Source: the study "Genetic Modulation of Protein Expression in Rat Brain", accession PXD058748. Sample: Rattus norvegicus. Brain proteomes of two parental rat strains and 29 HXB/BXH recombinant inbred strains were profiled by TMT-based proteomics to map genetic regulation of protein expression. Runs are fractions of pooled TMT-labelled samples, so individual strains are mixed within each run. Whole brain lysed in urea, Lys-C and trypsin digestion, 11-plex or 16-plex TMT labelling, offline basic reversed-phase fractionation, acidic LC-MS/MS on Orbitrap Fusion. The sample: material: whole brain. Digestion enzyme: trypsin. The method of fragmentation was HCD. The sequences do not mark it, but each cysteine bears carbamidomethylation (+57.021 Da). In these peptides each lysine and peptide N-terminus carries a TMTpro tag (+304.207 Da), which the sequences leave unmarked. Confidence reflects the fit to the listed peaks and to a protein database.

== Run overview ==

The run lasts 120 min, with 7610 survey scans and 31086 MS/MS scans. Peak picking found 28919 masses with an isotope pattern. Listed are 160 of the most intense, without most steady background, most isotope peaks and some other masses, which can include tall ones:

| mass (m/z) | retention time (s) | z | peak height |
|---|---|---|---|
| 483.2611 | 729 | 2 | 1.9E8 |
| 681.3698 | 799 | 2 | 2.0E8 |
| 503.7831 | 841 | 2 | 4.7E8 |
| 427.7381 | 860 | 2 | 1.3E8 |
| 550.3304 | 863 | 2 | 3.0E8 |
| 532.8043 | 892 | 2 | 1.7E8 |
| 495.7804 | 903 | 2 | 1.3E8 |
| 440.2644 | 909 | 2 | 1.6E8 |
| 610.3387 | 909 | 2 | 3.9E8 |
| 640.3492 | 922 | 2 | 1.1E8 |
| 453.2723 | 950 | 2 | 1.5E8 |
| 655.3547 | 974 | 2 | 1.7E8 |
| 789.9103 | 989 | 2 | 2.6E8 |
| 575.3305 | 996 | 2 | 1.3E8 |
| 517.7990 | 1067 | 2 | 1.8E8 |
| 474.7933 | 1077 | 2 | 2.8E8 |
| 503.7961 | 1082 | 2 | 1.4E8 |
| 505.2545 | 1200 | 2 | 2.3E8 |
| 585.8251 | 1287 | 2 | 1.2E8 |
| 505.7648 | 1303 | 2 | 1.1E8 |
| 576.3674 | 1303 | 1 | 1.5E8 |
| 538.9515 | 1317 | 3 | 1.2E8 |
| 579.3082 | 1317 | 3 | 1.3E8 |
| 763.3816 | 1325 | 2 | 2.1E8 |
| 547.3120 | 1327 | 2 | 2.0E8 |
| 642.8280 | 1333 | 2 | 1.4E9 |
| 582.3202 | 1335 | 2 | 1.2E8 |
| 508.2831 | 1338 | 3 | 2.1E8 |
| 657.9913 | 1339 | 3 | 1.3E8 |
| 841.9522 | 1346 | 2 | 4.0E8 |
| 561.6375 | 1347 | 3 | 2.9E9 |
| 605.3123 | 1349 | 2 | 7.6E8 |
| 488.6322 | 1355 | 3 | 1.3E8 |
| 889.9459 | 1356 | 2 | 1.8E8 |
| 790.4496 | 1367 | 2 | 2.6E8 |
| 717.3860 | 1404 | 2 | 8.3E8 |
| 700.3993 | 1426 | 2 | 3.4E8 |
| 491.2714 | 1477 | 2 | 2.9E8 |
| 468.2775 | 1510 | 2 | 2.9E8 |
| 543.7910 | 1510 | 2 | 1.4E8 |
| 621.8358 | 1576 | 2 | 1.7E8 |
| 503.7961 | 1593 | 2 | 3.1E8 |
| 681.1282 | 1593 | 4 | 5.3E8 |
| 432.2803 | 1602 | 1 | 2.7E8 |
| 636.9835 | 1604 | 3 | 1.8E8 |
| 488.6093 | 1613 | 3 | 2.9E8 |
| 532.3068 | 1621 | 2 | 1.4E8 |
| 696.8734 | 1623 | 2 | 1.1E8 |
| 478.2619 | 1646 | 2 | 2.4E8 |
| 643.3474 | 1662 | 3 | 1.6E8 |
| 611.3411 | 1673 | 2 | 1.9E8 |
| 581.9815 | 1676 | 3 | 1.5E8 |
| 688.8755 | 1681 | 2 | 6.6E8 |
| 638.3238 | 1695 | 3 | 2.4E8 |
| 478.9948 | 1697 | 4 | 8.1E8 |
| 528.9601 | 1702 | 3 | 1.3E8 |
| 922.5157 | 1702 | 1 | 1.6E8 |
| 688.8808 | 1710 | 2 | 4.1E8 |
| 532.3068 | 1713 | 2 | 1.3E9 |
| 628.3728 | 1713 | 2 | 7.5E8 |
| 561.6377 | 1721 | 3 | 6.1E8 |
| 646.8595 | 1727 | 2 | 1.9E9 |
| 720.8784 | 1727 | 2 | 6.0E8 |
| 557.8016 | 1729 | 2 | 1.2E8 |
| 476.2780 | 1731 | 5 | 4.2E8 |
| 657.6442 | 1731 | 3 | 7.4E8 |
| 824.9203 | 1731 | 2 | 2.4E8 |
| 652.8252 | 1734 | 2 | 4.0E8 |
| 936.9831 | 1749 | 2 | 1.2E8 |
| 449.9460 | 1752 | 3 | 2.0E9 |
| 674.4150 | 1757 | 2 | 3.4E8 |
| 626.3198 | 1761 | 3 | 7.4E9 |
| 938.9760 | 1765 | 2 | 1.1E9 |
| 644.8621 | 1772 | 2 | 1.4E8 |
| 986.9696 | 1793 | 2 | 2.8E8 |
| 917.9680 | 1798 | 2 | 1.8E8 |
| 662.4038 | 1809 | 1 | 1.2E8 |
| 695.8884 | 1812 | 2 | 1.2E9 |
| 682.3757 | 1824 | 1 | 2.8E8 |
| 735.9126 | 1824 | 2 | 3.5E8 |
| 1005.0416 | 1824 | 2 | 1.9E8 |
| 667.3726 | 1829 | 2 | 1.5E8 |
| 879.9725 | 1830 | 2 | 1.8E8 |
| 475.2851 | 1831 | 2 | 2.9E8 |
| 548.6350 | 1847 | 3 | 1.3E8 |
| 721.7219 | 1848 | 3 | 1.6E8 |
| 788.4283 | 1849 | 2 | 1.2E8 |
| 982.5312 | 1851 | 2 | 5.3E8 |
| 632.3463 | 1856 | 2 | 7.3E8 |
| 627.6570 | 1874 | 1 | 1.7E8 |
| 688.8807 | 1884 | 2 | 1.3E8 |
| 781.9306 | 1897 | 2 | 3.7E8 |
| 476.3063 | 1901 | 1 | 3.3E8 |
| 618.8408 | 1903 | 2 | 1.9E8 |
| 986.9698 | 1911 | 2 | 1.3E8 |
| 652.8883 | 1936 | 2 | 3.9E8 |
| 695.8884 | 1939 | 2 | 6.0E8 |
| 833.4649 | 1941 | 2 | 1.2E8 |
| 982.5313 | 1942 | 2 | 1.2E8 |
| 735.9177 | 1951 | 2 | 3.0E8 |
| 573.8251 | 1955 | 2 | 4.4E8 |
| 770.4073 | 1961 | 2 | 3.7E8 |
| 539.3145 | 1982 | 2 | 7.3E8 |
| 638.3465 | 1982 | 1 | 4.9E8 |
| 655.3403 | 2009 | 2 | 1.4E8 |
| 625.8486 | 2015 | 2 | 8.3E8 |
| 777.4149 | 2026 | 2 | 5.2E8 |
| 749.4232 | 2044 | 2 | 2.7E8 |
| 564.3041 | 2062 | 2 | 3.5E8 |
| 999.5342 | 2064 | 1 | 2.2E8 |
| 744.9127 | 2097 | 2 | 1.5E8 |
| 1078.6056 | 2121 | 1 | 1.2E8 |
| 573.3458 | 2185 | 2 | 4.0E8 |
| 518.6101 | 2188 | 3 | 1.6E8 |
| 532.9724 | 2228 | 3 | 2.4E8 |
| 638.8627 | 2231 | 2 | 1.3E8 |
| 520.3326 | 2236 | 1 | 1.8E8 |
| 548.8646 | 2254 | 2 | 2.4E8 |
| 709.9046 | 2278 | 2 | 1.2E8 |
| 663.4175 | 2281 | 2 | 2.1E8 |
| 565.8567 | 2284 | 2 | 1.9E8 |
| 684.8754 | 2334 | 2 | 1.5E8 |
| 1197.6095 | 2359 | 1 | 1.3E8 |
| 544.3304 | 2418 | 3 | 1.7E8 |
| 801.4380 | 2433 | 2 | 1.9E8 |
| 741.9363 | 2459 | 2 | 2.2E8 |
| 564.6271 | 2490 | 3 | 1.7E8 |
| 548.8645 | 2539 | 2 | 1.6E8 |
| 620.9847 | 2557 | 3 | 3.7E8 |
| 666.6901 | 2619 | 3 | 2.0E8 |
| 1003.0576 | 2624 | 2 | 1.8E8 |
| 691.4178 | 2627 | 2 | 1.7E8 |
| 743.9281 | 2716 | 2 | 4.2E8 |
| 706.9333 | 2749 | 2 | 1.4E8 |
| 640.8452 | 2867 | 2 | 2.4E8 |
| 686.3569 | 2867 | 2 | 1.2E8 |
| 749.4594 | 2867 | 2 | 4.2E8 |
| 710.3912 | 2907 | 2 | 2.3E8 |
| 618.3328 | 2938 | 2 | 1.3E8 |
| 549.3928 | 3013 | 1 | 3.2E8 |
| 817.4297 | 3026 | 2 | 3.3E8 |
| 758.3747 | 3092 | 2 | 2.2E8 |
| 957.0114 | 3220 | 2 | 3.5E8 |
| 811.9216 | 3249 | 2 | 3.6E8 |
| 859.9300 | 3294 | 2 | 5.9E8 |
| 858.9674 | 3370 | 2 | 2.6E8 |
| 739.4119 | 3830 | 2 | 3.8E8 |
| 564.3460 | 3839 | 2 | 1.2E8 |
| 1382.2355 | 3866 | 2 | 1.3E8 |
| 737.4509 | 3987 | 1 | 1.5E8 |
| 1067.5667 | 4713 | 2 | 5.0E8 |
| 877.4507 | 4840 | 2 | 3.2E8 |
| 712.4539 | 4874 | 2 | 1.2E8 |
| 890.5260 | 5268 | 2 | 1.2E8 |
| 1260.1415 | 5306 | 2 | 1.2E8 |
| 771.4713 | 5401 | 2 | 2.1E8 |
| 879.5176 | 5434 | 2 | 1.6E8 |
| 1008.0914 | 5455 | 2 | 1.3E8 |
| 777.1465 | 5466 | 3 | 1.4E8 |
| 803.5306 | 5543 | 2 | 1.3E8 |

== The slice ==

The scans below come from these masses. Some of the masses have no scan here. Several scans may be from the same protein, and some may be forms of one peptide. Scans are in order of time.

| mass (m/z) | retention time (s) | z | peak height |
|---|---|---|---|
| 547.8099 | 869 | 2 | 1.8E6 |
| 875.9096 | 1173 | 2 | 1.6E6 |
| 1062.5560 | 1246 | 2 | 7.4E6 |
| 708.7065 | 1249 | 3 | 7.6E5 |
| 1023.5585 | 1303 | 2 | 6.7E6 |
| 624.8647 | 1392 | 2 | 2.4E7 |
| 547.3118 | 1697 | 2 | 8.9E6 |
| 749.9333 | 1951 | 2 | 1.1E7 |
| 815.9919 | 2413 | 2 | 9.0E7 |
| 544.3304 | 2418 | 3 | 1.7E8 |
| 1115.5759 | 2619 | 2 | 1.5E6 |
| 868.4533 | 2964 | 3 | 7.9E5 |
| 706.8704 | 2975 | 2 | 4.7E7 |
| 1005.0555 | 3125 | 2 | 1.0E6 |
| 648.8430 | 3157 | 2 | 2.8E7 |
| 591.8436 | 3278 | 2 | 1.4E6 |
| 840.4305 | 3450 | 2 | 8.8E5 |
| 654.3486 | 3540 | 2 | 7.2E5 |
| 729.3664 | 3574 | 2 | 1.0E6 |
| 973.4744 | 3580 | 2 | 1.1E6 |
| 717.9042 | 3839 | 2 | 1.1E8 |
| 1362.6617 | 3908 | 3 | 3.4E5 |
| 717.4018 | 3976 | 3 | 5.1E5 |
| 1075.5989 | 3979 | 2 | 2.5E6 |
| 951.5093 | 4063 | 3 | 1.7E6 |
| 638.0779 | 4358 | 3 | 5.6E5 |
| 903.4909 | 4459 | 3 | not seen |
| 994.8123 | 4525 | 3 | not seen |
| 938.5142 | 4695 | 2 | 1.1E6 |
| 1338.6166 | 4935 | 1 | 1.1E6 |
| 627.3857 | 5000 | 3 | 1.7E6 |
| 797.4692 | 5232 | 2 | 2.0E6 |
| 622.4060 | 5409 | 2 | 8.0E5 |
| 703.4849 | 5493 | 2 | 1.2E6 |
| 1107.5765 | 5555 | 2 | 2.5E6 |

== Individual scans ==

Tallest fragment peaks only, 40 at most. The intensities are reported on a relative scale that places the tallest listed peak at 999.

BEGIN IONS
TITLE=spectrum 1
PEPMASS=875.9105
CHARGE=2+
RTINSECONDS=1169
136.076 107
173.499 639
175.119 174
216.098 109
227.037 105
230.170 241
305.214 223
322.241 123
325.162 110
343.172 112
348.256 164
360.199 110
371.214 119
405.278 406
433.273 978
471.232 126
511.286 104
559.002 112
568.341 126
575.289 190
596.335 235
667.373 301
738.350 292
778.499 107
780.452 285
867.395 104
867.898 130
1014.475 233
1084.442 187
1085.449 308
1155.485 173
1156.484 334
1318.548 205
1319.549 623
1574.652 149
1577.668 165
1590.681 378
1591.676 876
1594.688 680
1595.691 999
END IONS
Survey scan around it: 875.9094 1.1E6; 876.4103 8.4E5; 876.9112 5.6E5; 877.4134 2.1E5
Peak assignments: 433.273 -> b1 | 405.278 -> a1 | 667.373 -> b3 | 738.350 -> y6 | 596.335 -> b2 | 305.214 -> whole tag | 1318.548 -> y11 | 575.289 -> y5 | 1084.442 -> y9 | 175.119 -> y1 | 1155.485 -> y10 | 471.232 -> y4-NH3 | 568.341 -> a2 | 343.172 -> y3-NH3 | 360.199 -> y3 | 136.076 -> Imm-Y | 867.395 -> y7
Possible peptides: {"QYAGCEYSQQGR": "secure"}

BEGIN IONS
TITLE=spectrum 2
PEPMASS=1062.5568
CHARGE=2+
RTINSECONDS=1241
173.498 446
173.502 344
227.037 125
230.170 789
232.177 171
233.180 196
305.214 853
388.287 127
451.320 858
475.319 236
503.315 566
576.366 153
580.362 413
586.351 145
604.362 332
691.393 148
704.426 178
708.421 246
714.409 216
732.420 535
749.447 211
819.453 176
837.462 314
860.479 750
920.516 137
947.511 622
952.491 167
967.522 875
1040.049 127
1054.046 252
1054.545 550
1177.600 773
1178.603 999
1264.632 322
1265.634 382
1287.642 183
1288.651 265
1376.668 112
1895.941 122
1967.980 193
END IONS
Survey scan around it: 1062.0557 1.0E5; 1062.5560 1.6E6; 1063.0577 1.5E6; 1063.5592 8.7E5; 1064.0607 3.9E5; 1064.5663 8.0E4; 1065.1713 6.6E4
Peak assignments: 1178.603 -> y7 M+1 | 451.320 -> y1 | 305.214 -> whole tag | 1177.600 -> y7 | 860.479 -> b5 | 947.511 -> b6 | 503.315 -> b2 | 1054.545 -> precursor-NH3^2 M+1 | 732.420 -> b4 | 580.362 -> y2 | 1265.634 -> y8 M+1 | 604.362 -> b3 | 1264.632 -> y8 | 837.462 -> y4 | 1288.651 -> b9 M+1 | 1054.046 -> precursor-NH3^2 | 708.421 -> y3 | 475.319 -> a2 | 714.409 -> b4-H2O | 1287.642 -> b9 | 704.426 -> a4 | 819.453 -> y4-H2O | 952.491 -> y5 | 576.366 -> a3 | 691.393 -> y3-NH3 | 586.351 -> b3-H2O
Possible peptides: {"PTTQQSPQDEQEK": "secure"}

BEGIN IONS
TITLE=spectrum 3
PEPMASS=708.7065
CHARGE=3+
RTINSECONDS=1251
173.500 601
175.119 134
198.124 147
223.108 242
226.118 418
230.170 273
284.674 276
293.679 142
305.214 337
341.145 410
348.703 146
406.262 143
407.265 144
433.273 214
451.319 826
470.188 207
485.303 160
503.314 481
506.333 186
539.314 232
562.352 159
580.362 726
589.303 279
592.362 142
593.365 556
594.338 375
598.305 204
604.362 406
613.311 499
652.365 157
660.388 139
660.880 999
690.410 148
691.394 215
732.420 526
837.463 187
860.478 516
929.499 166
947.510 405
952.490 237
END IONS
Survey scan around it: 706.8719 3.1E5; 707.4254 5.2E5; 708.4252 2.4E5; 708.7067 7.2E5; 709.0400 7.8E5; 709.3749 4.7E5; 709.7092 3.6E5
Same neutral mass as scan 2, in a different charge state and at about the same time. Shared peaks include that scan's b3, b4, b5, b6, y1, y2, y4 and y5.
Peak assignments: 451.319 -> y1 | 580.362 -> y2 | 732.420 -> b4 | 860.478 -> b5 | 503.314 -> b2 | 226.118 -> int(PQ) | 341.145 -> int(PQD) | 604.362 -> b3 | 947.510 -> b6 | 305.214 -> whole tag | 589.303 -> y7^2 | 952.490 -> y5 | 691.394 -> y3-NH3 | 470.188 -> int(PQDE) | 837.463 -> y4 | 929.499 -> b6-H2O | 485.303 -> b2-H2O | 562.352 -> y2-H2O | 690.410 -> y3-H2O | 198.124 -> int(PQ-CO)
Possible peptides: {"PTTQQSPQDEQEK": "secure"}

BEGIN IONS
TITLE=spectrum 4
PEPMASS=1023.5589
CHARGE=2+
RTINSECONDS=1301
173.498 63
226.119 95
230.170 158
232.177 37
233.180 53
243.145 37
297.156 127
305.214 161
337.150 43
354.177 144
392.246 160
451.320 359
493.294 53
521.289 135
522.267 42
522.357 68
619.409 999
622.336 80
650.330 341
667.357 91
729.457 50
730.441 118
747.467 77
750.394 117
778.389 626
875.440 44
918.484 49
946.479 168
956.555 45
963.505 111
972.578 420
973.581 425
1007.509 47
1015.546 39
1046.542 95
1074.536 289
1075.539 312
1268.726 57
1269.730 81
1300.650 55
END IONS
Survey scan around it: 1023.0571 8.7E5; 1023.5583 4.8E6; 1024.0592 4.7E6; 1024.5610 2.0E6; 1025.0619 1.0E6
Peak assignments: 619.409 -> y3 | 778.389 -> b4 | 973.581 -> y6 M+1 | 972.578 -> y6 | 451.320 -> y1 | 650.330 -> b3 | 1075.539 -> b7 M+1 | 1074.536 -> b7 | 946.479 -> b6 | 305.214 -> whole tag | 392.246 -> b1 | 354.177 -> int(QPQ) | 521.289 -> b2 | 297.156 -> int(QPA) | 730.441 -> y4-NH3 | 750.394 -> a4 | 1046.542 -> a7 | 226.119 -> int(QP) | 1269.730 -> y9 M+1 | 622.336 -> a3 | 747.467 -> y4 | 522.357 -> y2 | 1268.726 -> y9 | 493.294 -> a2 | 729.457 -> y4-H2O | 918.484 -> a6 | 875.440 -> b5 | 522.267 -> int(PAQPQ)
Possible peptides: {"SEEQPAQPQQPAK": "secure"}

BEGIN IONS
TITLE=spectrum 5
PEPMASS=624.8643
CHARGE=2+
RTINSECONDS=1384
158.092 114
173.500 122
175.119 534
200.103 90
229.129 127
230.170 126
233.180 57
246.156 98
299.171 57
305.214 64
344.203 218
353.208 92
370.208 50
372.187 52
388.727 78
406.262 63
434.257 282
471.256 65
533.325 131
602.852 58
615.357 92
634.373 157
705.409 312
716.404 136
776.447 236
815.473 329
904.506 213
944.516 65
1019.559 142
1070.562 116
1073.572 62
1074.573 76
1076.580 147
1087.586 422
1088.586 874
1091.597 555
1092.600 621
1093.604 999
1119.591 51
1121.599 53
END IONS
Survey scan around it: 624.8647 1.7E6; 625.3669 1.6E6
Peak assignments: 175.119 -> y1 | 815.473 -> y8 | 705.409 -> b4 | 434.257 -> b1 | 776.447 -> b5 | 904.506 -> b6 | 634.373 -> b3 | 716.404 -> y7 | 533.325 -> b2 | 229.129 -> y2-NH3 | 158.092 -> y1-NH3 | 246.156 -> y2 | 615.357 -> y6 | 305.214 -> whole tag | 406.262 -> a1 | 299.171 -> int(AQV) | 372.187 -> int(TAAQ) | 370.208 -> int(AAQV)
Possible peptides: {"EVTAAQVAR": "secure"}

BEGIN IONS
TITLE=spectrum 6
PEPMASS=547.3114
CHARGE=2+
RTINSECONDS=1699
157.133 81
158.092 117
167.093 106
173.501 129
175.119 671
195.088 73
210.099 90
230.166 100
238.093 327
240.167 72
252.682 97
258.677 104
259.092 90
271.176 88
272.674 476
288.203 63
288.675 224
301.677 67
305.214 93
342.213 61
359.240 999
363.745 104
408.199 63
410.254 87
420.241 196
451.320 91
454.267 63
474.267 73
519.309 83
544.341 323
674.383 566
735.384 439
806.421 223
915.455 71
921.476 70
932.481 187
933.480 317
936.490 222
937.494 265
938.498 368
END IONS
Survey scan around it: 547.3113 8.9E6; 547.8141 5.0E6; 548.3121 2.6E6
Peak assignments: 359.240 -> y3 | 175.119 -> y1 | 674.383 -> y6 | 735.384 -> b4 | 806.421 -> b5 | 420.241 -> b1 | 158.092 -> y1-NH3 | 305.214 -> whole tag | 271.176 -> y2-NH3 | 519.309 -> b2 | 474.267 -> y4 | 288.203 -> y2 | 342.213 -> y3-NH3
Possible peptides: {"DVTDAIR": "secure"}

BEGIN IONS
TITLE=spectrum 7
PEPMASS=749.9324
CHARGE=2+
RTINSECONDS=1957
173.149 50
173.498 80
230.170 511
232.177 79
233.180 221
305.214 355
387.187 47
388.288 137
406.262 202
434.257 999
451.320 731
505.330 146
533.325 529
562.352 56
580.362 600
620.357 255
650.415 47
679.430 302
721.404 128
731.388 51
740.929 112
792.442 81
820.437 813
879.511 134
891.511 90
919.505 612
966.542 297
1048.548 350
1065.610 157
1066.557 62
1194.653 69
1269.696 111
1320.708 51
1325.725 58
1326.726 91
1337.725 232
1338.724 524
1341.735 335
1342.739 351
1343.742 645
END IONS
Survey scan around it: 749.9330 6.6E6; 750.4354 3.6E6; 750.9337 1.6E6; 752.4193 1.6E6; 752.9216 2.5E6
Peak assignments: 434.257 -> b1 | 820.437 -> b5 | 451.320 -> y1 | 919.505 -> b6 | 580.362 -> y2 | 533.325 -> b2 | 305.214 -> whole tag | 1048.548 -> b7 | 679.430 -> y3 | 966.542 -> y6 | 620.357 -> b3 | 406.262 -> a1 | 1065.610 -> y7 | 505.330 -> a2 | 879.511 -> y5 | 740.929 -> precursor-H2O^2 | 891.511 -> a6 | 792.442 -> a5 | 562.352 -> y2-H2O | 731.388 -> b4-H2O | 387.187 -> int(VSEA)
Possible peptides: {"EVSEAVEK": "probable"}

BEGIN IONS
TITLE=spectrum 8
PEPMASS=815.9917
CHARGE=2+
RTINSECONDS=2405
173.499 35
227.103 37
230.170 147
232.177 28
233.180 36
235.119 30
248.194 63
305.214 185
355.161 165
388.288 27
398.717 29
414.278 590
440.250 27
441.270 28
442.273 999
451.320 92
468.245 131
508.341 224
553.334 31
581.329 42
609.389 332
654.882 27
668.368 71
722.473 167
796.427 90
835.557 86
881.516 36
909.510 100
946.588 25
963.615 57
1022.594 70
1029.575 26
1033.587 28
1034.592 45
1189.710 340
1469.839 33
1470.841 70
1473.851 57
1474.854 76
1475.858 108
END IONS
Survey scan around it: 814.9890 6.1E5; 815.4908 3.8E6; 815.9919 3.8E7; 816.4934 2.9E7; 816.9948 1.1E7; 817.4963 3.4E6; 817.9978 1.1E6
Peak assignments: 442.273 -> b1 | 414.278 -> a1 | 1189.710 -> y8 | 609.389 -> y3 | 305.214 -> whole tag | 722.473 -> y4 | 355.161 -> int(PQE) | 468.245 -> int(PQEL) | 909.510 -> b5 | 451.320 -> y1 | 796.427 -> b4 | 835.557 -> y5 | 1022.594 -> b6 | 581.329 -> int(PQELL) | 881.516 -> a5 | 398.717 -> b4^2 | 946.588 -> y6-H2O
Possible peptides: {"HPQELLASK": "probable", "HPEQLLASK": "outside chance"}
The peaks leave doubt about the order of one residue pair.

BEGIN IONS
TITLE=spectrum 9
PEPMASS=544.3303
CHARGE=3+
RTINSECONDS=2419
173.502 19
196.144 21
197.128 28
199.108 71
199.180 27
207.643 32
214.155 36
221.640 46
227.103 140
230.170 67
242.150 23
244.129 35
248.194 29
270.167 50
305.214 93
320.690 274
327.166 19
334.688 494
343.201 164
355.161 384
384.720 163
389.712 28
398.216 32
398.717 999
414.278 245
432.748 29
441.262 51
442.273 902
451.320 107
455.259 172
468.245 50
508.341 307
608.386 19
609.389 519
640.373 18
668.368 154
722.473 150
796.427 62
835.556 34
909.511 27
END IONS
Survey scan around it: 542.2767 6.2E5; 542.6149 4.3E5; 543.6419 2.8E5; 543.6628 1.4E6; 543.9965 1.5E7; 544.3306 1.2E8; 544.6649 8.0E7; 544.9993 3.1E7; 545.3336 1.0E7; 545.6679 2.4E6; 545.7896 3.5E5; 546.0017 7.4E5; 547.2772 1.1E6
Same neutral mass as scan 8, at another charge and at about the same time. Recurring here: that scan's b1, b4, b4^2, b5, y1, y3, y4 and y5.
Peak assignments: 398.717 -> b4^2 | 442.273 -> b1 | 609.389 -> y3 | 355.161 -> int(PQE) | 414.278 -> a1 | 455.259 -> b5^2 | 722.473 -> y4 | 451.320 -> y1 | 305.214 -> whole tag | 796.427 -> b4 | 270.167 -> b2^2 | 468.245 -> int(PQEL) | 221.640 -> b1^2 | 835.556 -> y5 | 389.712 -> b4-H2O^2 | 909.511 -> b5
Possible peptides: {"HPQELLASK": "probable", "HPEQLLASK": "outside chance"}
The peaks leave doubt about the order of one residue pair.

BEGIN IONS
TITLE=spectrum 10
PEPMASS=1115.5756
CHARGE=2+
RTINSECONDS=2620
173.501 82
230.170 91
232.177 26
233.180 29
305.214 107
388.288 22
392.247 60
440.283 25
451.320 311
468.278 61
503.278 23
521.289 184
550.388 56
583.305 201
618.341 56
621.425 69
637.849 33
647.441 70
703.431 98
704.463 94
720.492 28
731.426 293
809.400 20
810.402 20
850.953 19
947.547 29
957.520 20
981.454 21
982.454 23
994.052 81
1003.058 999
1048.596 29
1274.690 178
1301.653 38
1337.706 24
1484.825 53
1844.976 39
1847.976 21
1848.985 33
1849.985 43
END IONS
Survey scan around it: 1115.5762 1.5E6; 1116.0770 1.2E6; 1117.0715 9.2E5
Peak assignments: 451.320 -> y1 | 583.305 -> b2 | 305.214 -> whole tag | 621.425 -> y3 | 468.278 -> b1 | 550.388 -> y2 | 720.492 -> y4 | 440.283 -> a1 | 982.454 -> b6 M+1 | 981.454 -> b6 | 810.402 -> b4 M+1 | 809.400 -> b4
Possible peptides: {"YDPEGDNTGEQVAVK": "secure"}

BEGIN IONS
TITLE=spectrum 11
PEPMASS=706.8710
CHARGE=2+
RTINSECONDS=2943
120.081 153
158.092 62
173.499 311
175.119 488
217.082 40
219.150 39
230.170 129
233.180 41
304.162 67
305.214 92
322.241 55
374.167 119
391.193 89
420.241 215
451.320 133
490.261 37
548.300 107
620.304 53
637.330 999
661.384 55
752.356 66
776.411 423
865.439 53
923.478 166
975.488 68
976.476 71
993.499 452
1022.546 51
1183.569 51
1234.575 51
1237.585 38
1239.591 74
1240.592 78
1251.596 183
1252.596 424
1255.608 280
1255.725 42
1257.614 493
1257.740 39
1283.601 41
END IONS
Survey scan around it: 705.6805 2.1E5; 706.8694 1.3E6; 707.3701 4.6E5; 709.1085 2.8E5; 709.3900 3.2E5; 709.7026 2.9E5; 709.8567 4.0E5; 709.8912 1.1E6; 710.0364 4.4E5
Peak assignments: 637.330 -> y5 | 175.119 -> y1 | 993.499 -> y8 | 776.411 -> b4 | 420.241 -> b1 | 923.478 -> b5 | 120.081 -> Imm-F | 374.167 -> y3-NH3 | 548.300 -> b2 | 305.214 -> whole tag | 391.193 -> y3 | 976.476 -> y8-NH3 | 975.488 -> y8-H2O | 304.162 -> y2 | 752.356 -> y6 | 158.092 -> y1-NH3 | 661.384 -> b3 | 865.439 -> y7 | 620.304 -> y5-NH3 | 1022.546 -> b6 | 217.082 -> int(SE) | 490.261 -> y4
Possible peptides: {"DQLDFVSER": "secure"}

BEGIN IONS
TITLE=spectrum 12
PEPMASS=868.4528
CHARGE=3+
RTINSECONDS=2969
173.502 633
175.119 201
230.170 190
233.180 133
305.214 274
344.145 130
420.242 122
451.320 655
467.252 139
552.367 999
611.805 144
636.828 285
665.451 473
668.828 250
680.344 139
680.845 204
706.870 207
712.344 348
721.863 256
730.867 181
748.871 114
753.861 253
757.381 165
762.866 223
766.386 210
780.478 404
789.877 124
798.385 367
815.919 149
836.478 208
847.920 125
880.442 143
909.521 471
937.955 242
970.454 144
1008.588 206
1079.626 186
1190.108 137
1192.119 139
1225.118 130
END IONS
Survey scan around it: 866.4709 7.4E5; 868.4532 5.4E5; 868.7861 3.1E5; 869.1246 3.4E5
Peak assignments: 552.367 -> y2 | 451.320 -> y1 | 665.451 -> y3 | 909.521 -> y5 | 780.478 -> y4 | 798.385 -> b12^2 | 712.344 -> b10^2 | 305.214 -> whole tag | 753.861 -> b11-H2O^2 | 668.828 -> b9^2 | 762.866 -> b11^2 | 1008.588 -> y6 | 1079.626 -> y7 | 611.805 -> b8^2 | 467.252 -> b5^2 | 344.145 -> int(VED) | 847.920 -> b13^2 | 789.877 -> b12-NH3^2 | 420.242 -> b1
Possible peptides: {"DRVEEM(+15.99)AANSTAVEDITK": "secure"}

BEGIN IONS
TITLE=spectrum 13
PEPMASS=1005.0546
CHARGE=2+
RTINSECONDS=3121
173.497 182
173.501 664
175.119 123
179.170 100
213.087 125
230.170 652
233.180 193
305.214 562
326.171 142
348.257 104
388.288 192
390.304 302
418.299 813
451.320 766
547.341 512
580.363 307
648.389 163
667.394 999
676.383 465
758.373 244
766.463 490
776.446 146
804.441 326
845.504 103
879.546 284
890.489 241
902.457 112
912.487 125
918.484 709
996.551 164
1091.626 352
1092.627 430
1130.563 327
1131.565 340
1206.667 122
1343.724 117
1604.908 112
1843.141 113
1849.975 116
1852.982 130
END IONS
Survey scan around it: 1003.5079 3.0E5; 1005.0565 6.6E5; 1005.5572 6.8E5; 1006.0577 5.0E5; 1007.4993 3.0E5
Peak assignments: 667.394 -> y3 | 418.299 -> b1 | 451.320 -> y1 | 918.484 -> b5 | 305.214 -> whole tag | 547.341 -> b2 | 766.463 -> y4 | 676.383 -> b3 | 1092.627 -> y7 M+1 | 1091.626 -> y7 | 1131.565 -> b7 M+1 | 1130.563 -> b7 | 804.441 -> b4 | 580.363 -> y2 | 390.304 -> a1 | 879.546 -> y5 | 890.489 -> a5 | 996.551 -> precursor-NH3^2 | 648.389 -> a3 | 776.446 -> a4 | 326.171 -> int(PDI) | 213.087 -> int(PD)
Possible peptides: {"LEEQNPDIVSEK": "secure"}

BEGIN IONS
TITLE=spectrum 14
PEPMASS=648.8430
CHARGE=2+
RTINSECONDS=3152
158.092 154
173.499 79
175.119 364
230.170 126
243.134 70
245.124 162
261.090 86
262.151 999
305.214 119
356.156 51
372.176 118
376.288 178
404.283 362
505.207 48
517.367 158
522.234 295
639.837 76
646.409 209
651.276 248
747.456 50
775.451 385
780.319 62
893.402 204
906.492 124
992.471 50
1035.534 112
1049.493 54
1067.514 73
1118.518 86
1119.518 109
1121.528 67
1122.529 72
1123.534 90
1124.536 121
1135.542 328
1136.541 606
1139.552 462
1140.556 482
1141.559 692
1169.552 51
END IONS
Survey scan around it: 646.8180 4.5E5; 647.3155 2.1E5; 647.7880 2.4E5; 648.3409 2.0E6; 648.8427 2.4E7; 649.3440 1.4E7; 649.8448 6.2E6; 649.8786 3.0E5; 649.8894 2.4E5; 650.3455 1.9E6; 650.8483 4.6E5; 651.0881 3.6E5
Peak assignments: 262.151 -> y2 | 775.451 -> b4 | 175.119 -> y1 | 404.283 -> b1 | 522.234 -> y4 | 651.276 -> y5 | 646.409 -> b3 | 893.402 -> y7 | 376.288 -> a1 | 245.124 -> y2-NH3 | 517.367 -> b2 | 158.092 -> y1-NH3 | 906.492 -> b5 | 305.214 -> whole tag | 372.176 -> int(LEE) | 1035.534 -> b6 | 261.090 -> int(EM) | 639.837 -> precursor-H2O^2 | 243.134 -> int(LE) | 780.319 -> y6 | 747.456 -> a4 | 505.207 -> y4-NH3
Possible peptides: {"VLEEMESR": "secure"}

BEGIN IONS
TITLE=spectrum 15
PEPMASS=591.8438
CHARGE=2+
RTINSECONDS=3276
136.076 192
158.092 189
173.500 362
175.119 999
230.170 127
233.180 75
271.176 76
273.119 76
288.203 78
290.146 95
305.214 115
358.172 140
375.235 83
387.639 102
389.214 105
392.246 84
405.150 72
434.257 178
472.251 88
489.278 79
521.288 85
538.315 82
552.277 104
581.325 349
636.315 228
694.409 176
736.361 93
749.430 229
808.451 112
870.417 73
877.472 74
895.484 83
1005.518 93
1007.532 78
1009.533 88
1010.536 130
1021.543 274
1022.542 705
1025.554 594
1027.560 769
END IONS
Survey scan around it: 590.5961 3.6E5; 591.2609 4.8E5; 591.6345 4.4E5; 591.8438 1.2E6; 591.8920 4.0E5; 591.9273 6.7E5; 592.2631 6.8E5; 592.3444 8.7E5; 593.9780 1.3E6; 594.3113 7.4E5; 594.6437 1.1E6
Peak assignments: 175.119 -> y1 | 581.325 -> b2 | 749.430 -> y6 | 158.092 -> y1-NH3 | 434.257 -> b1 | 694.409 -> b3 | 305.214 -> whole tag | 808.451 -> b4 | 472.251 -> y4-NH3 | 895.484 -> b5 | 375.235 -> y3 | 489.278 -> y4 | 288.203 -> y2 | 271.176 -> y2-NH3 | 877.472 -> b5-H2O
Possible peptides: {"EFINSLR": "secure"}

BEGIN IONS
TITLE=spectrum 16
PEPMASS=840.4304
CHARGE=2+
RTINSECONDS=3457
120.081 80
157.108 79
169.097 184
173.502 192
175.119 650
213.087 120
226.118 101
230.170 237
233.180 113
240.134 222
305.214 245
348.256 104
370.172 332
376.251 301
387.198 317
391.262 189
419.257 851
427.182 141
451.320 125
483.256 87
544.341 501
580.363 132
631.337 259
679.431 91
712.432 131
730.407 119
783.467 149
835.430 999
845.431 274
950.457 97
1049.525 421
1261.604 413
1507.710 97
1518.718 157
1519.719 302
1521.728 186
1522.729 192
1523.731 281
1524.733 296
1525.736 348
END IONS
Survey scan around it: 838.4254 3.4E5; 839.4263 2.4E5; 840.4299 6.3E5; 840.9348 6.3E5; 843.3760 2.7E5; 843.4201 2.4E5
Peak assignments: 835.430 -> y7 | 419.257 -> b1 | 175.119 -> y1 | 1049.525 -> y9 | 1261.604 -> y11 | 370.172 -> y3-NH3 | 387.198 -> y3 | 845.431 -> b5 | 631.337 -> b3 | 305.214 -> whole tag | 391.262 -> a1 | 427.182 -> int(PDVD) | 213.087 -> int(PD) | 730.407 -> b4 | 950.457 -> y8 | 483.256 -> y4-NH3 | 120.081 -> Imm-F | 157.108 -> y1-H2O
Possible peptides: {"NPDVDTSFLPDR": "secure"}

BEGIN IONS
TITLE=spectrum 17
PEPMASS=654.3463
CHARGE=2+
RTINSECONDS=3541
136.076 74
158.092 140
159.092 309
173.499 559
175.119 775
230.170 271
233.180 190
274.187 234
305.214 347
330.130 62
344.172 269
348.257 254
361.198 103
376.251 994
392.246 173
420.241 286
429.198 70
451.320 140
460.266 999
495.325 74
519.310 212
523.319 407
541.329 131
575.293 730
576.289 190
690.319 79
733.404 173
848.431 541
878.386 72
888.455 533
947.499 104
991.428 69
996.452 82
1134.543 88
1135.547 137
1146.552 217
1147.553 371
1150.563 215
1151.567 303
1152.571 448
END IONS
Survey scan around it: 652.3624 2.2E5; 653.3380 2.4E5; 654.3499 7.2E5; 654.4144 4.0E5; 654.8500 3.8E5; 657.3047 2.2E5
Peak assignments: 460.266 -> y3 | 175.119 -> y1 | 575.293 -> y4 | 848.431 -> b5 | 888.455 -> y7 | 305.214 -> whole tag | 159.092 -> Imm-W | 420.241 -> b1 | 344.172 -> y2-NH3 | 519.310 -> b2 | 392.246 -> a1 | 733.404 -> b4 | 158.092 -> y1-NH3 | 947.499 -> b6 | 361.198 -> y2 | 690.319 -> y5 | 429.198 -> int(VVDD) | 330.130 -> int(VDD)
Possible peptides: {"DVVDDVWR": "secure"}

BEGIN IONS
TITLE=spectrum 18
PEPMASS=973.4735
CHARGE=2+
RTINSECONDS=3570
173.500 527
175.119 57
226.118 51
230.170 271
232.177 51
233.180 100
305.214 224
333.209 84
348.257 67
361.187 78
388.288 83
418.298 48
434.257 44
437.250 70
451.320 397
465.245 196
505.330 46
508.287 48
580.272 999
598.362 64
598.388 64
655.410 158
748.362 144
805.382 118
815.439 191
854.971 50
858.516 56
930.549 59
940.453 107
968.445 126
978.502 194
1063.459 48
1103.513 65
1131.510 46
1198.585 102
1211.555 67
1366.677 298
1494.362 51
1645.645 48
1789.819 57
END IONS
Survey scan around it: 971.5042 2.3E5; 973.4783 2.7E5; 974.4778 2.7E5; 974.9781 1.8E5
Peak assignments: 580.272 -> b2 | 451.320 -> y1 | 1366.677 -> y9 | 305.214 -> whole tag | 465.245 -> b1 | 978.502 -> y5 | 815.439 -> y4 | 655.410 -> y3 | 748.362 -> b4 | 968.445 -> b6 | 805.382 -> b5 | 940.453 -> a6 | 1198.585 -> y7 | 437.250 -> a1 | 1103.513 -> a7 | 598.388 -> y2 | 226.118 -> int(PAG) | 1131.510 -> b7
Possible peptides: {"CDPAGYYCGFK": "secure"}

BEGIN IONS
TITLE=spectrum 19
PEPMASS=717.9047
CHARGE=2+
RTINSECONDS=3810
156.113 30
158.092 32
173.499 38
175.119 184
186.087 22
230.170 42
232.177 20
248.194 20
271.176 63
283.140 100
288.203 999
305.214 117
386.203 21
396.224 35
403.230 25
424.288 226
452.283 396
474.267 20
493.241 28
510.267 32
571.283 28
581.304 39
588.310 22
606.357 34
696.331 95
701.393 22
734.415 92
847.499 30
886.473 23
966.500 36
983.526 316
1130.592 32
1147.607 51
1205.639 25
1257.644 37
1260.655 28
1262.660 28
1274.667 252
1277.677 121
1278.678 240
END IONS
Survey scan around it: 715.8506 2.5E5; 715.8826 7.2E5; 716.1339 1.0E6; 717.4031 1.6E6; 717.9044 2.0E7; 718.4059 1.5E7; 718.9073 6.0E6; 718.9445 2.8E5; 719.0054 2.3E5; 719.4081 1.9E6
Peak assignments: 288.203 -> y2 | 452.283 -> b1 | 983.526 -> y9 | 424.288 -> a1 | 175.119 -> y1 | 305.214 -> whole tag | 283.140 -> int(PGQ) | 734.415 -> b4 | 271.176 -> y2-NH3 | 1147.607 -> b8 | 581.304 -> int(PGQLNA) | 966.500 -> y9-NH3 | 396.224 -> int(PGQL) | 606.357 -> b3 | 158.092 -> y1-NH3 | 510.267 -> int(PGQLN) | 847.499 -> b5 | 571.283 -> y5-NH3 | 403.230 -> y3 | 886.473 -> y8 | 588.310 -> y5 | 701.393 -> y6 | 186.087 -> int(GQ) | 386.203 -> y3-NH3 | 474.267 -> y4
Possible peptides: {"FPGQLNADLR": "secure"}

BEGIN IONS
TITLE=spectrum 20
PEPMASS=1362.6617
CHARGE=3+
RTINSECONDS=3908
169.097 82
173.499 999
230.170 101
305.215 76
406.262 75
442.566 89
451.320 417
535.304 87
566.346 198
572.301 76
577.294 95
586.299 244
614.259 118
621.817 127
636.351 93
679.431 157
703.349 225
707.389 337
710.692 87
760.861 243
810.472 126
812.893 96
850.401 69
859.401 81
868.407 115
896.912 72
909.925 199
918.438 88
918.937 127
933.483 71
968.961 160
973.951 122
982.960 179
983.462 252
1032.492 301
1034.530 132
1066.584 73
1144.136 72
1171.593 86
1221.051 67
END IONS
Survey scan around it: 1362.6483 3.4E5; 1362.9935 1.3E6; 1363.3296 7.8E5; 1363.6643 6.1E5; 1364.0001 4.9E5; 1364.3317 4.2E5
Peak assignments: 451.320 -> y1 | 707.389 -> b4 | 1032.492 -> b16^2 | 983.462 -> b15^2 M+1 | 586.299 -> b8^2 | 760.861 -> b11^2 | 703.349 -> b10^2 | 909.925 -> b14-H2O^2 | 566.346 -> y2 | 982.960 -> b15^2 | 679.431 -> y3 | 1034.530 -> b7 | 621.817 -> b9^2 | 918.937 -> b14^2 | 810.472 -> y4 | 973.951 -> b15-H2O^2 | 614.259 -> int(PAMQAD) | 868.407 -> b13^2 | 577.294 -> b8-H2O^2 | 636.351 -> b3 | 535.304 -> b2 | 1171.593 -> b8 | 169.097 -> int(AP) | 859.401 -> b13-H2O^2 | 305.215 -> whole tag | 406.262 -> b1 | 1066.584 -> y6 | 933.483 -> b6
Possible peptides: {"TETAPETHAYDSQTQVPAMQADSQGAQQMLDK": "secure"}

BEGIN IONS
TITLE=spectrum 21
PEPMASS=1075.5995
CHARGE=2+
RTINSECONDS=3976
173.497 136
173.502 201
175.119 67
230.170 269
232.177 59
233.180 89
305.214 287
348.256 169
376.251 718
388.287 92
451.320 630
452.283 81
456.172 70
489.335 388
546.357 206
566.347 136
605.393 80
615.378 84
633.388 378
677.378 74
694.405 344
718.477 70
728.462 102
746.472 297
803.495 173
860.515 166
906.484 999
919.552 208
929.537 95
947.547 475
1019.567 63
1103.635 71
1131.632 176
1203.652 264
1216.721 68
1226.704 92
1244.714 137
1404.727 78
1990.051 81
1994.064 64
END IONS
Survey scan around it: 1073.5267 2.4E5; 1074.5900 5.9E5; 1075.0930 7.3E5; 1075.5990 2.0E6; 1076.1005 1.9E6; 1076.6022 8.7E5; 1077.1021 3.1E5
Peak assignments: 906.484 -> y5 | 376.251 -> b1 | 451.320 -> y1 | 947.547 -> b8 | 489.335 -> b2 | 633.388 -> b4 | 694.405 -> y3 | 746.472 -> b5 | 305.214 -> whole tag | 1203.652 -> y8 | 919.552 -> a8 | 546.357 -> b3 | 1131.632 -> b10 | 803.495 -> b6 | 348.256 -> a1 | 860.515 -> b7 | 1244.714 -> b11 | 566.347 -> y2 | 728.462 -> b5-H2O | 929.537 -> b8-H2O | 1226.704 -> b11-H2O | 615.378 -> b4-H2O | 605.393 -> a4 | 1404.727 -> y11 | 677.378 -> y3-NH3 | 1103.635 -> a10 | 718.477 -> a5 | 456.172 -> int(PDQD) | 1216.721 -> a11 | 1019.567 -> y6
Possible peptides: {"ALGSLGGSPSLPDQDK": "secure"}

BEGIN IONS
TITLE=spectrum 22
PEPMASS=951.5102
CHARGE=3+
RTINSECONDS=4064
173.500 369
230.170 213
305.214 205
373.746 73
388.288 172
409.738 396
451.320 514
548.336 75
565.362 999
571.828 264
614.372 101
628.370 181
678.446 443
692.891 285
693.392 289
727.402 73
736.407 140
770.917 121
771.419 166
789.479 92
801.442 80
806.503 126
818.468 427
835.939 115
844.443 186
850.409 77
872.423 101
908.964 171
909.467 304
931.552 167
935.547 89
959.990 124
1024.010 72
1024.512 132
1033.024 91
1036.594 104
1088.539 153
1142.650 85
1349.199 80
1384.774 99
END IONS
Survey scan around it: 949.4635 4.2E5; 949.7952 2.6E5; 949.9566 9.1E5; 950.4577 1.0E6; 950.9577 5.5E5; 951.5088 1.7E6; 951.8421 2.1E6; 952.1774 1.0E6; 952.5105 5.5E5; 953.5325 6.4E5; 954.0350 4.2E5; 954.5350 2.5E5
Peak assignments: 565.362 -> y2 | 451.320 -> y1 | 678.446 -> y3 | 818.468 -> b4 | 409.738 -> b4^2 | 909.467 -> b13^2 M+1 | 693.392 -> b9^2 M+1 | 692.891 -> b9^2 | 571.828 -> b7^2 | 305.214 -> whole tag | 844.443 -> b12^2 | 628.370 -> b8^2 | 908.964 -> b13^2 | 931.552 -> b5 | 771.419 -> b11-H2O^2 M+1 | 736.407 -> b10^2 | 1024.512 -> b15^2 M+1 | 806.503 -> y4 | 770.917 -> b11-H2O^2 | 1036.594 -> y6 | 1384.774 -> b9 | 789.479 -> y4-NH3 | 935.547 -> y5 | 1142.650 -> b7 | 801.442 -> b4-NH3 | 548.336 -> y2-NH3 | 727.402 -> b10-H2O^2 | 1024.010 -> b15^2
Possible peptides: {"IREDLPNLESSEETEQINK": "secure"}

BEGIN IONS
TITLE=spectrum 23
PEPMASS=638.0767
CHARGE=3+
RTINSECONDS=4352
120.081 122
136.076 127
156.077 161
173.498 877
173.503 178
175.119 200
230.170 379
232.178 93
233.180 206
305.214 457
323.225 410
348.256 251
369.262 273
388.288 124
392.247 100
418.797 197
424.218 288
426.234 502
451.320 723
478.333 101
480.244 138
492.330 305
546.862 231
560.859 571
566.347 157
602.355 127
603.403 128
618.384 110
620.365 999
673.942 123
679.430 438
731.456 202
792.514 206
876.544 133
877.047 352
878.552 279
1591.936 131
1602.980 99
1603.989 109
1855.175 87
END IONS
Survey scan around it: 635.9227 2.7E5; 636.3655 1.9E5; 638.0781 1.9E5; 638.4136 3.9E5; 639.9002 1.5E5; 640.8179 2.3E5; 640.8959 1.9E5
Peak assignments: 451.320 -> y1 | 560.859 -> b4^2 | 305.214 -> whole tag | 679.430 -> y3 | 492.330 -> b3^2 | 369.262 -> b1^2 | 792.514 -> y4 | 731.456 -> b7^2 | 418.797 -> b2^2 | 566.347 -> y2 | 673.942 -> b6^2 | 120.081 -> Imm-F
Possible peptides: {"KVFHILDK": "secure"}

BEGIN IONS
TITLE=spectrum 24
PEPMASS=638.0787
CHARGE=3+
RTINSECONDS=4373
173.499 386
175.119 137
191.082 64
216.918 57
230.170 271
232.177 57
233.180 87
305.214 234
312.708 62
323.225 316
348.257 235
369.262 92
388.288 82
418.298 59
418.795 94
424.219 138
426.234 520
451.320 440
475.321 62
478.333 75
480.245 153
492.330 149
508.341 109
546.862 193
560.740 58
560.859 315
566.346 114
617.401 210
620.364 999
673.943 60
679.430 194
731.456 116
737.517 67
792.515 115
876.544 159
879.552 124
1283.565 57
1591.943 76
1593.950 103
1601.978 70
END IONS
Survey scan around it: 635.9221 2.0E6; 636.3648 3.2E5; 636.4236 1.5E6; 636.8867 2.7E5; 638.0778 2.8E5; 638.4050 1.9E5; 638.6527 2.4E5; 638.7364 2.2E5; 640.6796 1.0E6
Same precursor as scan 23 and at about the same time. Recurring here: scan 23's b3^2, b4^2, b6^2, b7^2, y1, y2, y3 and y4.
Peak assignments: 451.320 -> y1 | 560.859 -> b4^2 | 305.214 -> whole tag | 617.401 -> b5^2 | 679.430 -> y3 | 492.330 -> b3^2 | 731.456 -> b7^2 | 792.515 -> y4 | 566.346 -> y2 | 418.795 -> b2^2 | 369.262 -> b1^2 | 737.517 -> b1 | 673.943 -> b6^2
Possible peptides: {"KVFHILDK": "secure"}

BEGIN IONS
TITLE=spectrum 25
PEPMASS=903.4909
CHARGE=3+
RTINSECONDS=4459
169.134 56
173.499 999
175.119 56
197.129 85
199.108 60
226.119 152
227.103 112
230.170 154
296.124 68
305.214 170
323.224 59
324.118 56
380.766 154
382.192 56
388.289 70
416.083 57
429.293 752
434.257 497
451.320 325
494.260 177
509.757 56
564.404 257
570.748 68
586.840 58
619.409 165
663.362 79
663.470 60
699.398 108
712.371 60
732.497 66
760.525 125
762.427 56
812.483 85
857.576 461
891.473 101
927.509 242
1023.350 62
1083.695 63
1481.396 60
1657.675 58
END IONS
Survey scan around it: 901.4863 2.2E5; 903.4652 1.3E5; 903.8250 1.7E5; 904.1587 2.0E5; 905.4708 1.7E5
Peak assignments: 429.293 -> y5^2 | 434.257 -> b1 | 857.576 -> y5 | 451.320 -> y1 | 564.404 -> y2 | 927.509 -> b6 | 494.260 -> int(PPALD) | 305.214 -> whole tag | 380.766 -> y4^2 | 226.119 -> int(PQ) | 760.525 -> y4 | 227.103 -> int(PE) | 699.398 -> b4 | 812.483 -> b5 | 197.129 -> int(PV) | 199.108 -> int(PE-CO) | 663.470 -> y3 | 169.134 -> int(PV-CO)
Possible peptides: {"EPPALDPESQEEPQPPVLK": "secure"}

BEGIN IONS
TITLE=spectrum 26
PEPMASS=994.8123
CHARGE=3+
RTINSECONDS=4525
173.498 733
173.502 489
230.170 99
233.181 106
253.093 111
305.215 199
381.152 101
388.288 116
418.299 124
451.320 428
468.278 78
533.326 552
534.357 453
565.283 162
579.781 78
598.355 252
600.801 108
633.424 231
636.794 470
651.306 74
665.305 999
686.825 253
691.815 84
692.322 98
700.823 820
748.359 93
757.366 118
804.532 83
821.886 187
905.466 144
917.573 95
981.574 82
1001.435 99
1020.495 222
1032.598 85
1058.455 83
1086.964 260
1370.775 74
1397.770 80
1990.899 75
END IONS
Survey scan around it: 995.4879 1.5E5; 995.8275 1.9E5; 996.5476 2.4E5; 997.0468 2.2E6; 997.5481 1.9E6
Peak assignments: 665.305 -> b9^2 | 700.823 -> b10^2 | 533.326 -> b2 | 636.794 -> b8^2 | 534.357 -> y2-CH4SO | 451.320 -> y1 | 1086.964 -> b18^2 | 598.355 -> y2 | 633.424 -> y3-CH4SO | 1020.495 -> b6 | 305.215 -> whole tag | 821.886 -> b12^2 | 905.466 -> b5 | 418.299 -> b1 | 757.366 -> b11^2 | 253.093 -> int(DH) | 381.152 -> int(HDGA) | 1001.435 -> b15^2 | 692.322 -> b10-H2O^2 M+1 | 917.573 -> y7-CH4SO | 748.359 -> b11-H2O^2 | 1032.598 -> y8-CH4SO | 691.815 -> b10-H2O^2 | 1058.455 -> b17^2 | 981.574 -> y7
Possible peptides: {"LDWGEDHDGALEEDDGGGLVM(+15.99)K": "secure"}

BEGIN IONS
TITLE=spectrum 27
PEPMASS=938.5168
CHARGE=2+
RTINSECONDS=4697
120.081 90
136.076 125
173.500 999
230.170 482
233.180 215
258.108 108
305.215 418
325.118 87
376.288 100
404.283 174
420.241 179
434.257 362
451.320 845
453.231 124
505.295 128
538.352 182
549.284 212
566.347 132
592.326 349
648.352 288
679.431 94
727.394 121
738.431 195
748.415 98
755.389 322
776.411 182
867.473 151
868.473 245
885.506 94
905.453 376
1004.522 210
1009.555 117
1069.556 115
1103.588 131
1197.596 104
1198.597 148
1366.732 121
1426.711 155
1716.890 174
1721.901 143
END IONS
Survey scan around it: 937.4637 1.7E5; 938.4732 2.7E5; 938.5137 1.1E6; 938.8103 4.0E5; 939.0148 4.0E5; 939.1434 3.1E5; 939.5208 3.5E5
Peak assignments: 451.320 -> y1 | 305.215 -> whole tag | 434.257 -> b1 | 592.326 -> b3 | 755.389 -> b4 | 868.473 -> b5 | 1198.597 -> b8 M+1 | 566.347 -> y2 | 505.295 -> b2 | 136.076 -> Imm-Y | 727.394 -> a4 | 1197.596 -> b8 | 679.431 -> y3
Possible peptides: {"EASYIAEELDK": "secure"}

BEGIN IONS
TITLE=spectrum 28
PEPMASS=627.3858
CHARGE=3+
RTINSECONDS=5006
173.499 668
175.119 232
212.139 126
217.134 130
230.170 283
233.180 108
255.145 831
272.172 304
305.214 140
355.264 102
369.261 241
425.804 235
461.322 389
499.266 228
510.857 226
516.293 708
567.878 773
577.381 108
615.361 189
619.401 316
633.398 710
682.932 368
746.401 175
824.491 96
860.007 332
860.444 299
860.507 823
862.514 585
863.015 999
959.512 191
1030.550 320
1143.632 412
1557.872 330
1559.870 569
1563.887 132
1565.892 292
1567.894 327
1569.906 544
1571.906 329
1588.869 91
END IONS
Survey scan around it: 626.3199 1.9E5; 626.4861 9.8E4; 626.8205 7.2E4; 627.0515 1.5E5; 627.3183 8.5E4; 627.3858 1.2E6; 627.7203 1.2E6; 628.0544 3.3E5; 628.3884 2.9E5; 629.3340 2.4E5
Peak assignments: 255.145 -> y2-NH3 | 567.878 -> b5^2 | 633.398 -> b6^2 | 516.293 -> y4 | 1143.632 -> y10 | 461.322 -> b3^2 | 682.932 -> b7^2 | 1030.550 -> y9 | 272.172 -> y2 | 860.444 -> y7 | 369.261 -> b1^2 | 425.804 -> b2^2 | 175.119 -> y1 | 499.266 -> y4-NH3 | 510.857 -> b4^2 | 959.512 -> y8 | 615.361 -> y5 | 746.401 -> y6 | 305.214 -> whole tag
Possible peptides: {"KLAVNMVPFPR": "secure"}

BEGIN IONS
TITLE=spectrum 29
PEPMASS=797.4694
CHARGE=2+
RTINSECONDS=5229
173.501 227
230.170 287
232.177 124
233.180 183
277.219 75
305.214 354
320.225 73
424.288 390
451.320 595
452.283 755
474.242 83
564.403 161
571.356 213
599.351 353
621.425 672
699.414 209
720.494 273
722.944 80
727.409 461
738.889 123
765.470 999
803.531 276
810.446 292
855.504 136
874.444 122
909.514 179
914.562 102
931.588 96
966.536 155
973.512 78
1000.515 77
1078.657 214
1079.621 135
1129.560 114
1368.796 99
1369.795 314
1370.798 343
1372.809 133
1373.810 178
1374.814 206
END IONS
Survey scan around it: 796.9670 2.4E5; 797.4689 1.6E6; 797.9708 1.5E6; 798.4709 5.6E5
Peak assignments: 765.470 -> precursor-CH4SO^2 | 452.283 -> b1 | 621.425 -> y3 | 451.320 -> y1 | 727.409 -> b3 | 424.288 -> a1 | 305.214 -> whole tag | 599.351 -> b2 | 810.446 -> b4-CH4SO | 803.531 -> y5-CH4SO | 720.494 -> y4 | 1078.657 -> y7-CH4SO | 571.356 -> a2 | 699.414 -> a3 | 909.514 -> b5-CH4SO | 564.403 -> y2 | 966.536 -> b6-CH4SO | 1079.621 -> b7-CH4SO | 874.444 -> b4 | 931.588 -> y6-CH4SO | 973.512 -> b5
Possible peptides: {"FFQM(+15.99)VGLK": "secure"}

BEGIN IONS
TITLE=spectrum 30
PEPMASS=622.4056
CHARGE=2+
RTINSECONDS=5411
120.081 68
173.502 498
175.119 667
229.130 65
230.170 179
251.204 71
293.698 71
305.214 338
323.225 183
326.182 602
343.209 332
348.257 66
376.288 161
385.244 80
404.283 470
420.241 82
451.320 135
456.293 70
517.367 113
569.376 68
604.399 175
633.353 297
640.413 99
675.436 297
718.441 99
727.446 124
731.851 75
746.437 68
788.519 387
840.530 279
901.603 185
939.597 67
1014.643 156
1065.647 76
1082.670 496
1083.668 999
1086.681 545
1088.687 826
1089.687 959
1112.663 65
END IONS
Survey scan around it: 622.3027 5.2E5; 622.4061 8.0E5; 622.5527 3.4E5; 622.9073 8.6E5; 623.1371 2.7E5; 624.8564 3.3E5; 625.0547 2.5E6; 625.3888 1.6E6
Peak assignments: 175.119 -> y1 | 326.182 -> y3-NH3 | 404.283 -> b1 | 788.519 -> b5 | 305.214 -> whole tag | 343.209 -> y3 | 675.436 -> b4 | 840.530 -> y8 | 901.603 -> b6 | 604.399 -> b3 | 376.288 -> a1 | 727.446 -> y7 | 517.367 -> b2 | 640.413 -> y6 | 385.244 -> int(LSAL) | 456.293 -> y4 | 569.376 -> y5 | 229.130 -> y2-NH3
Possible peptides: {"VLSALLPAR": "secure"}

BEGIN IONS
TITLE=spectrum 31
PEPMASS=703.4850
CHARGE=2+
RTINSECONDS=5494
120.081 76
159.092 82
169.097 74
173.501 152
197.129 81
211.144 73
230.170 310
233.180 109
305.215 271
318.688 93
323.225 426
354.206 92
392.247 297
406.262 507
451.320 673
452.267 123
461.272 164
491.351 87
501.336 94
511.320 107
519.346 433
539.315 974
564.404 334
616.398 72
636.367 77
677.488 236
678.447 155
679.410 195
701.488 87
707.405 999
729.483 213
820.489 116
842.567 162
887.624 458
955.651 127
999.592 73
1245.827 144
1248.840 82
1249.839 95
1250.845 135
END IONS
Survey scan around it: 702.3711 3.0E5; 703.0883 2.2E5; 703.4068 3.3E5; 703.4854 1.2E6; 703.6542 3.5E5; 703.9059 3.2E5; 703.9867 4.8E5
Peak assignments: 451.320 -> y1 | 406.262 -> b1 | 887.624 -> y5 | 519.346 -> b2 | 564.404 -> y2 | 305.215 -> whole tag | 677.488 -> y3 | 729.483 -> b4 | 842.567 -> b5 | 955.651 -> b6 | 501.336 -> b2-H2O | 701.488 -> a4 | 491.351 -> a2 | 616.398 -> b3
Possible peptides: {"TLPILLK": "favoured", "TLPLLLK": "outside chance"}
I/L variants: identical fragment masses.

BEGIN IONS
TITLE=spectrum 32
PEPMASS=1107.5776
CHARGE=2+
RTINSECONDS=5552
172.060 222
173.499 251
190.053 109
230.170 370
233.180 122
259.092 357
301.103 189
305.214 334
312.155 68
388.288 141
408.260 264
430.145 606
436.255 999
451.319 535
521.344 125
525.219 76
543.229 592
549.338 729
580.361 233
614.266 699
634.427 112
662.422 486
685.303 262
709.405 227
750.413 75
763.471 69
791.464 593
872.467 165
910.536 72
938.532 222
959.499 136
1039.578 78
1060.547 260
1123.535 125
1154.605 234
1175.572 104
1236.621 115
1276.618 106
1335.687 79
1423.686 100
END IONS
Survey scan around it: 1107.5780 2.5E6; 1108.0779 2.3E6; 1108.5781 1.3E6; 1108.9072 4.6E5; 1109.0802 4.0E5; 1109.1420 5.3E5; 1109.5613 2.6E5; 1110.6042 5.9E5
Peak assignments: 436.255 -> b1 | 549.338 -> b2 | 791.464 -> b4 | 451.319 -> y1 | 662.422 -> b3 | 259.092 -> int(EE) | 305.214 -> whole tag | 408.260 -> a1 | 1060.547 -> y6 | 1154.605 -> b7 | 580.361 -> y2 | 709.405 -> y3 | 938.532 -> b5 | 872.467 -> y4 | 959.499 -> y5 | 521.344 -> a2 | 634.427 -> a3 | 1276.618 -> y8 | 1175.572 -> y7 | 1423.686 -> y9 | 1039.578 -> b6 | 910.536 -> a5 | 763.471 -> a4
Possible peptides: {"MLLEFTDTSYEEK": "secure"}

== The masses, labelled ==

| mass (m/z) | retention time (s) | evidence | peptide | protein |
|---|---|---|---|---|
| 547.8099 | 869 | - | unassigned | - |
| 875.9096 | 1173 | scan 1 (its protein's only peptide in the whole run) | QYAGCEYSQQGR | Yipf5 (rests on one peptide) |
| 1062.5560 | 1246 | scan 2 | PTTQQSPQDEQEK | Vps35 |
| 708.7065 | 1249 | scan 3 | PTTQQSPQDEQEK | Vps35 |
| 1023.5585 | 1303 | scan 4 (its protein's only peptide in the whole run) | SEEQPAQPQQPAK | Gramd4 (rests on one peptide) |
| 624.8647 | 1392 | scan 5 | EVTAAQVAR | Cnot1 |
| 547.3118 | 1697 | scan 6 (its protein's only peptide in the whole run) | DVTDAIR | Nt5dc2 (rests on one peptide) |
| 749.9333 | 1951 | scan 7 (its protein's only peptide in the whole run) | EVSEAVEK | Matk (rests on one peptide) |
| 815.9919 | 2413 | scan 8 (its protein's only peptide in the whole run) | HPQELLASK | Ces2j (rests on one peptide) |
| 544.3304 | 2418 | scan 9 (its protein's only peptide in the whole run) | HPQELLASK | Ces2j (rests on one peptide) |
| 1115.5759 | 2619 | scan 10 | YDPEGDNTGEQVAVK | Jak1 |
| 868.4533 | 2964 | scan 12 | DRVEEM(+15.99)AANSTAVEDITK | Akap12 |
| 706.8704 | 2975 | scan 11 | DQLDFVSER | Dmxl2 |
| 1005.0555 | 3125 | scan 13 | LEEQNPDIVSEK | Jak1 |
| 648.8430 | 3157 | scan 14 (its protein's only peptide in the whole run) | VLEEMESR | Lin7c (rests on one peptide) |
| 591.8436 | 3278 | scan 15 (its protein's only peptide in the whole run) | EFINSLR | Gpc5 (rests on one peptide) |
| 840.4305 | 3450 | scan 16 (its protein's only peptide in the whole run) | NPDVDTSFLPDR | Fam50a (rests on one peptide) |
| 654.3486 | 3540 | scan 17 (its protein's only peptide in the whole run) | DVVDDVWR | Dync2h1 (rests on one peptide) |
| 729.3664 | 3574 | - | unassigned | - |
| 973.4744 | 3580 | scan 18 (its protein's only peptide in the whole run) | CDPAGYYCGFK | Psma6 (rests on one peptide) |
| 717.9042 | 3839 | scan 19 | FPGQLNADLR | Tubb4b (or a close relative) |
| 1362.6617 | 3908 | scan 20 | TETAPETHAYDSQTQVPAMQADSQGAQQMLDK | Akap12 |
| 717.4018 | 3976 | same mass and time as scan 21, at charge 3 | ALGSLGGSPSLPDQDK | Akap12 |
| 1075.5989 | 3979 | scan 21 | ALGSLGGSPSLPDQDK | Akap12 |
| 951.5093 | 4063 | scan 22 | IREDLPNLESSEETEQINK | Vps35 |
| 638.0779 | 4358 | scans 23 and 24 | KVFHILDK | Pvalb |
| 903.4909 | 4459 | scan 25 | EPPALDPESQEEPQPPVLK | Fkbp15 |
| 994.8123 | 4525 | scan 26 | LDWGEDHDGALEEDDGGGLVM(+15.99)K | Dmxl2 |
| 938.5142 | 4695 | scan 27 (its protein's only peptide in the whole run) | EASYIAEELDK | Kif13b (rests on one peptide) |
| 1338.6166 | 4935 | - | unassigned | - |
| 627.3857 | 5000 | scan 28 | KLAVNMVPFPR | Tubb4b (or a close relative) |
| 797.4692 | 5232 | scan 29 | FFQM(+15.99)VGLK | Pvalb |
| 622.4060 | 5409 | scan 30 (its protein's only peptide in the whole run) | VLSALLPAR | Agpat5 (rests on one peptide) |
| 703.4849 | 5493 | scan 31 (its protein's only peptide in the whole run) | TLPILLK (I or L uncertain) | Lyst (rests on one peptide) |
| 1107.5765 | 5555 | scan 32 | MLLEFTDTSYEEK | Gstm5 |

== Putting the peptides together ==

- Scans 2, 3 and 22: 2 peptides of Vacuolar protein sorting-associated protein 35 (Vps35, A0A8I6AI89). These scans cover residues 2-14 and 750-768 of its 796 residues.
- Scans 10 and 13: 2 peptides of Tyrosine-protein kinase (Jak1, A6JRN2). These scans cover residues 847-858 and 893-907 of its 1153 residues.
- Scans 11 and 26: 2 peptides of Dmx-like 2 (Dmxl2, F1M3W5). These scans cover residues 1923-1931 and 1977-1998 of its 3056 residues.
- Scans 12, 20 and 21: 3 peptides of A-kinase anchor protein 12 (Akap12, Q5QD51). These scans cover residues 101-118, 1345-1360 and 1521-1552 of its 1687 residues.
- Scans 19 and 28: 2 peptides of Tubulin beta-4B chain (Tubb4b, Q6P9T8). These scans cover residues 242-262 of its 445 residues. Each could also come from a close relative.
- Scans 23, 24 and 29: 2 peptides of Parvalbumin alpha (Pvalb, P02625). These scans cover residues 30-37 and 46-53 of its 110 residues.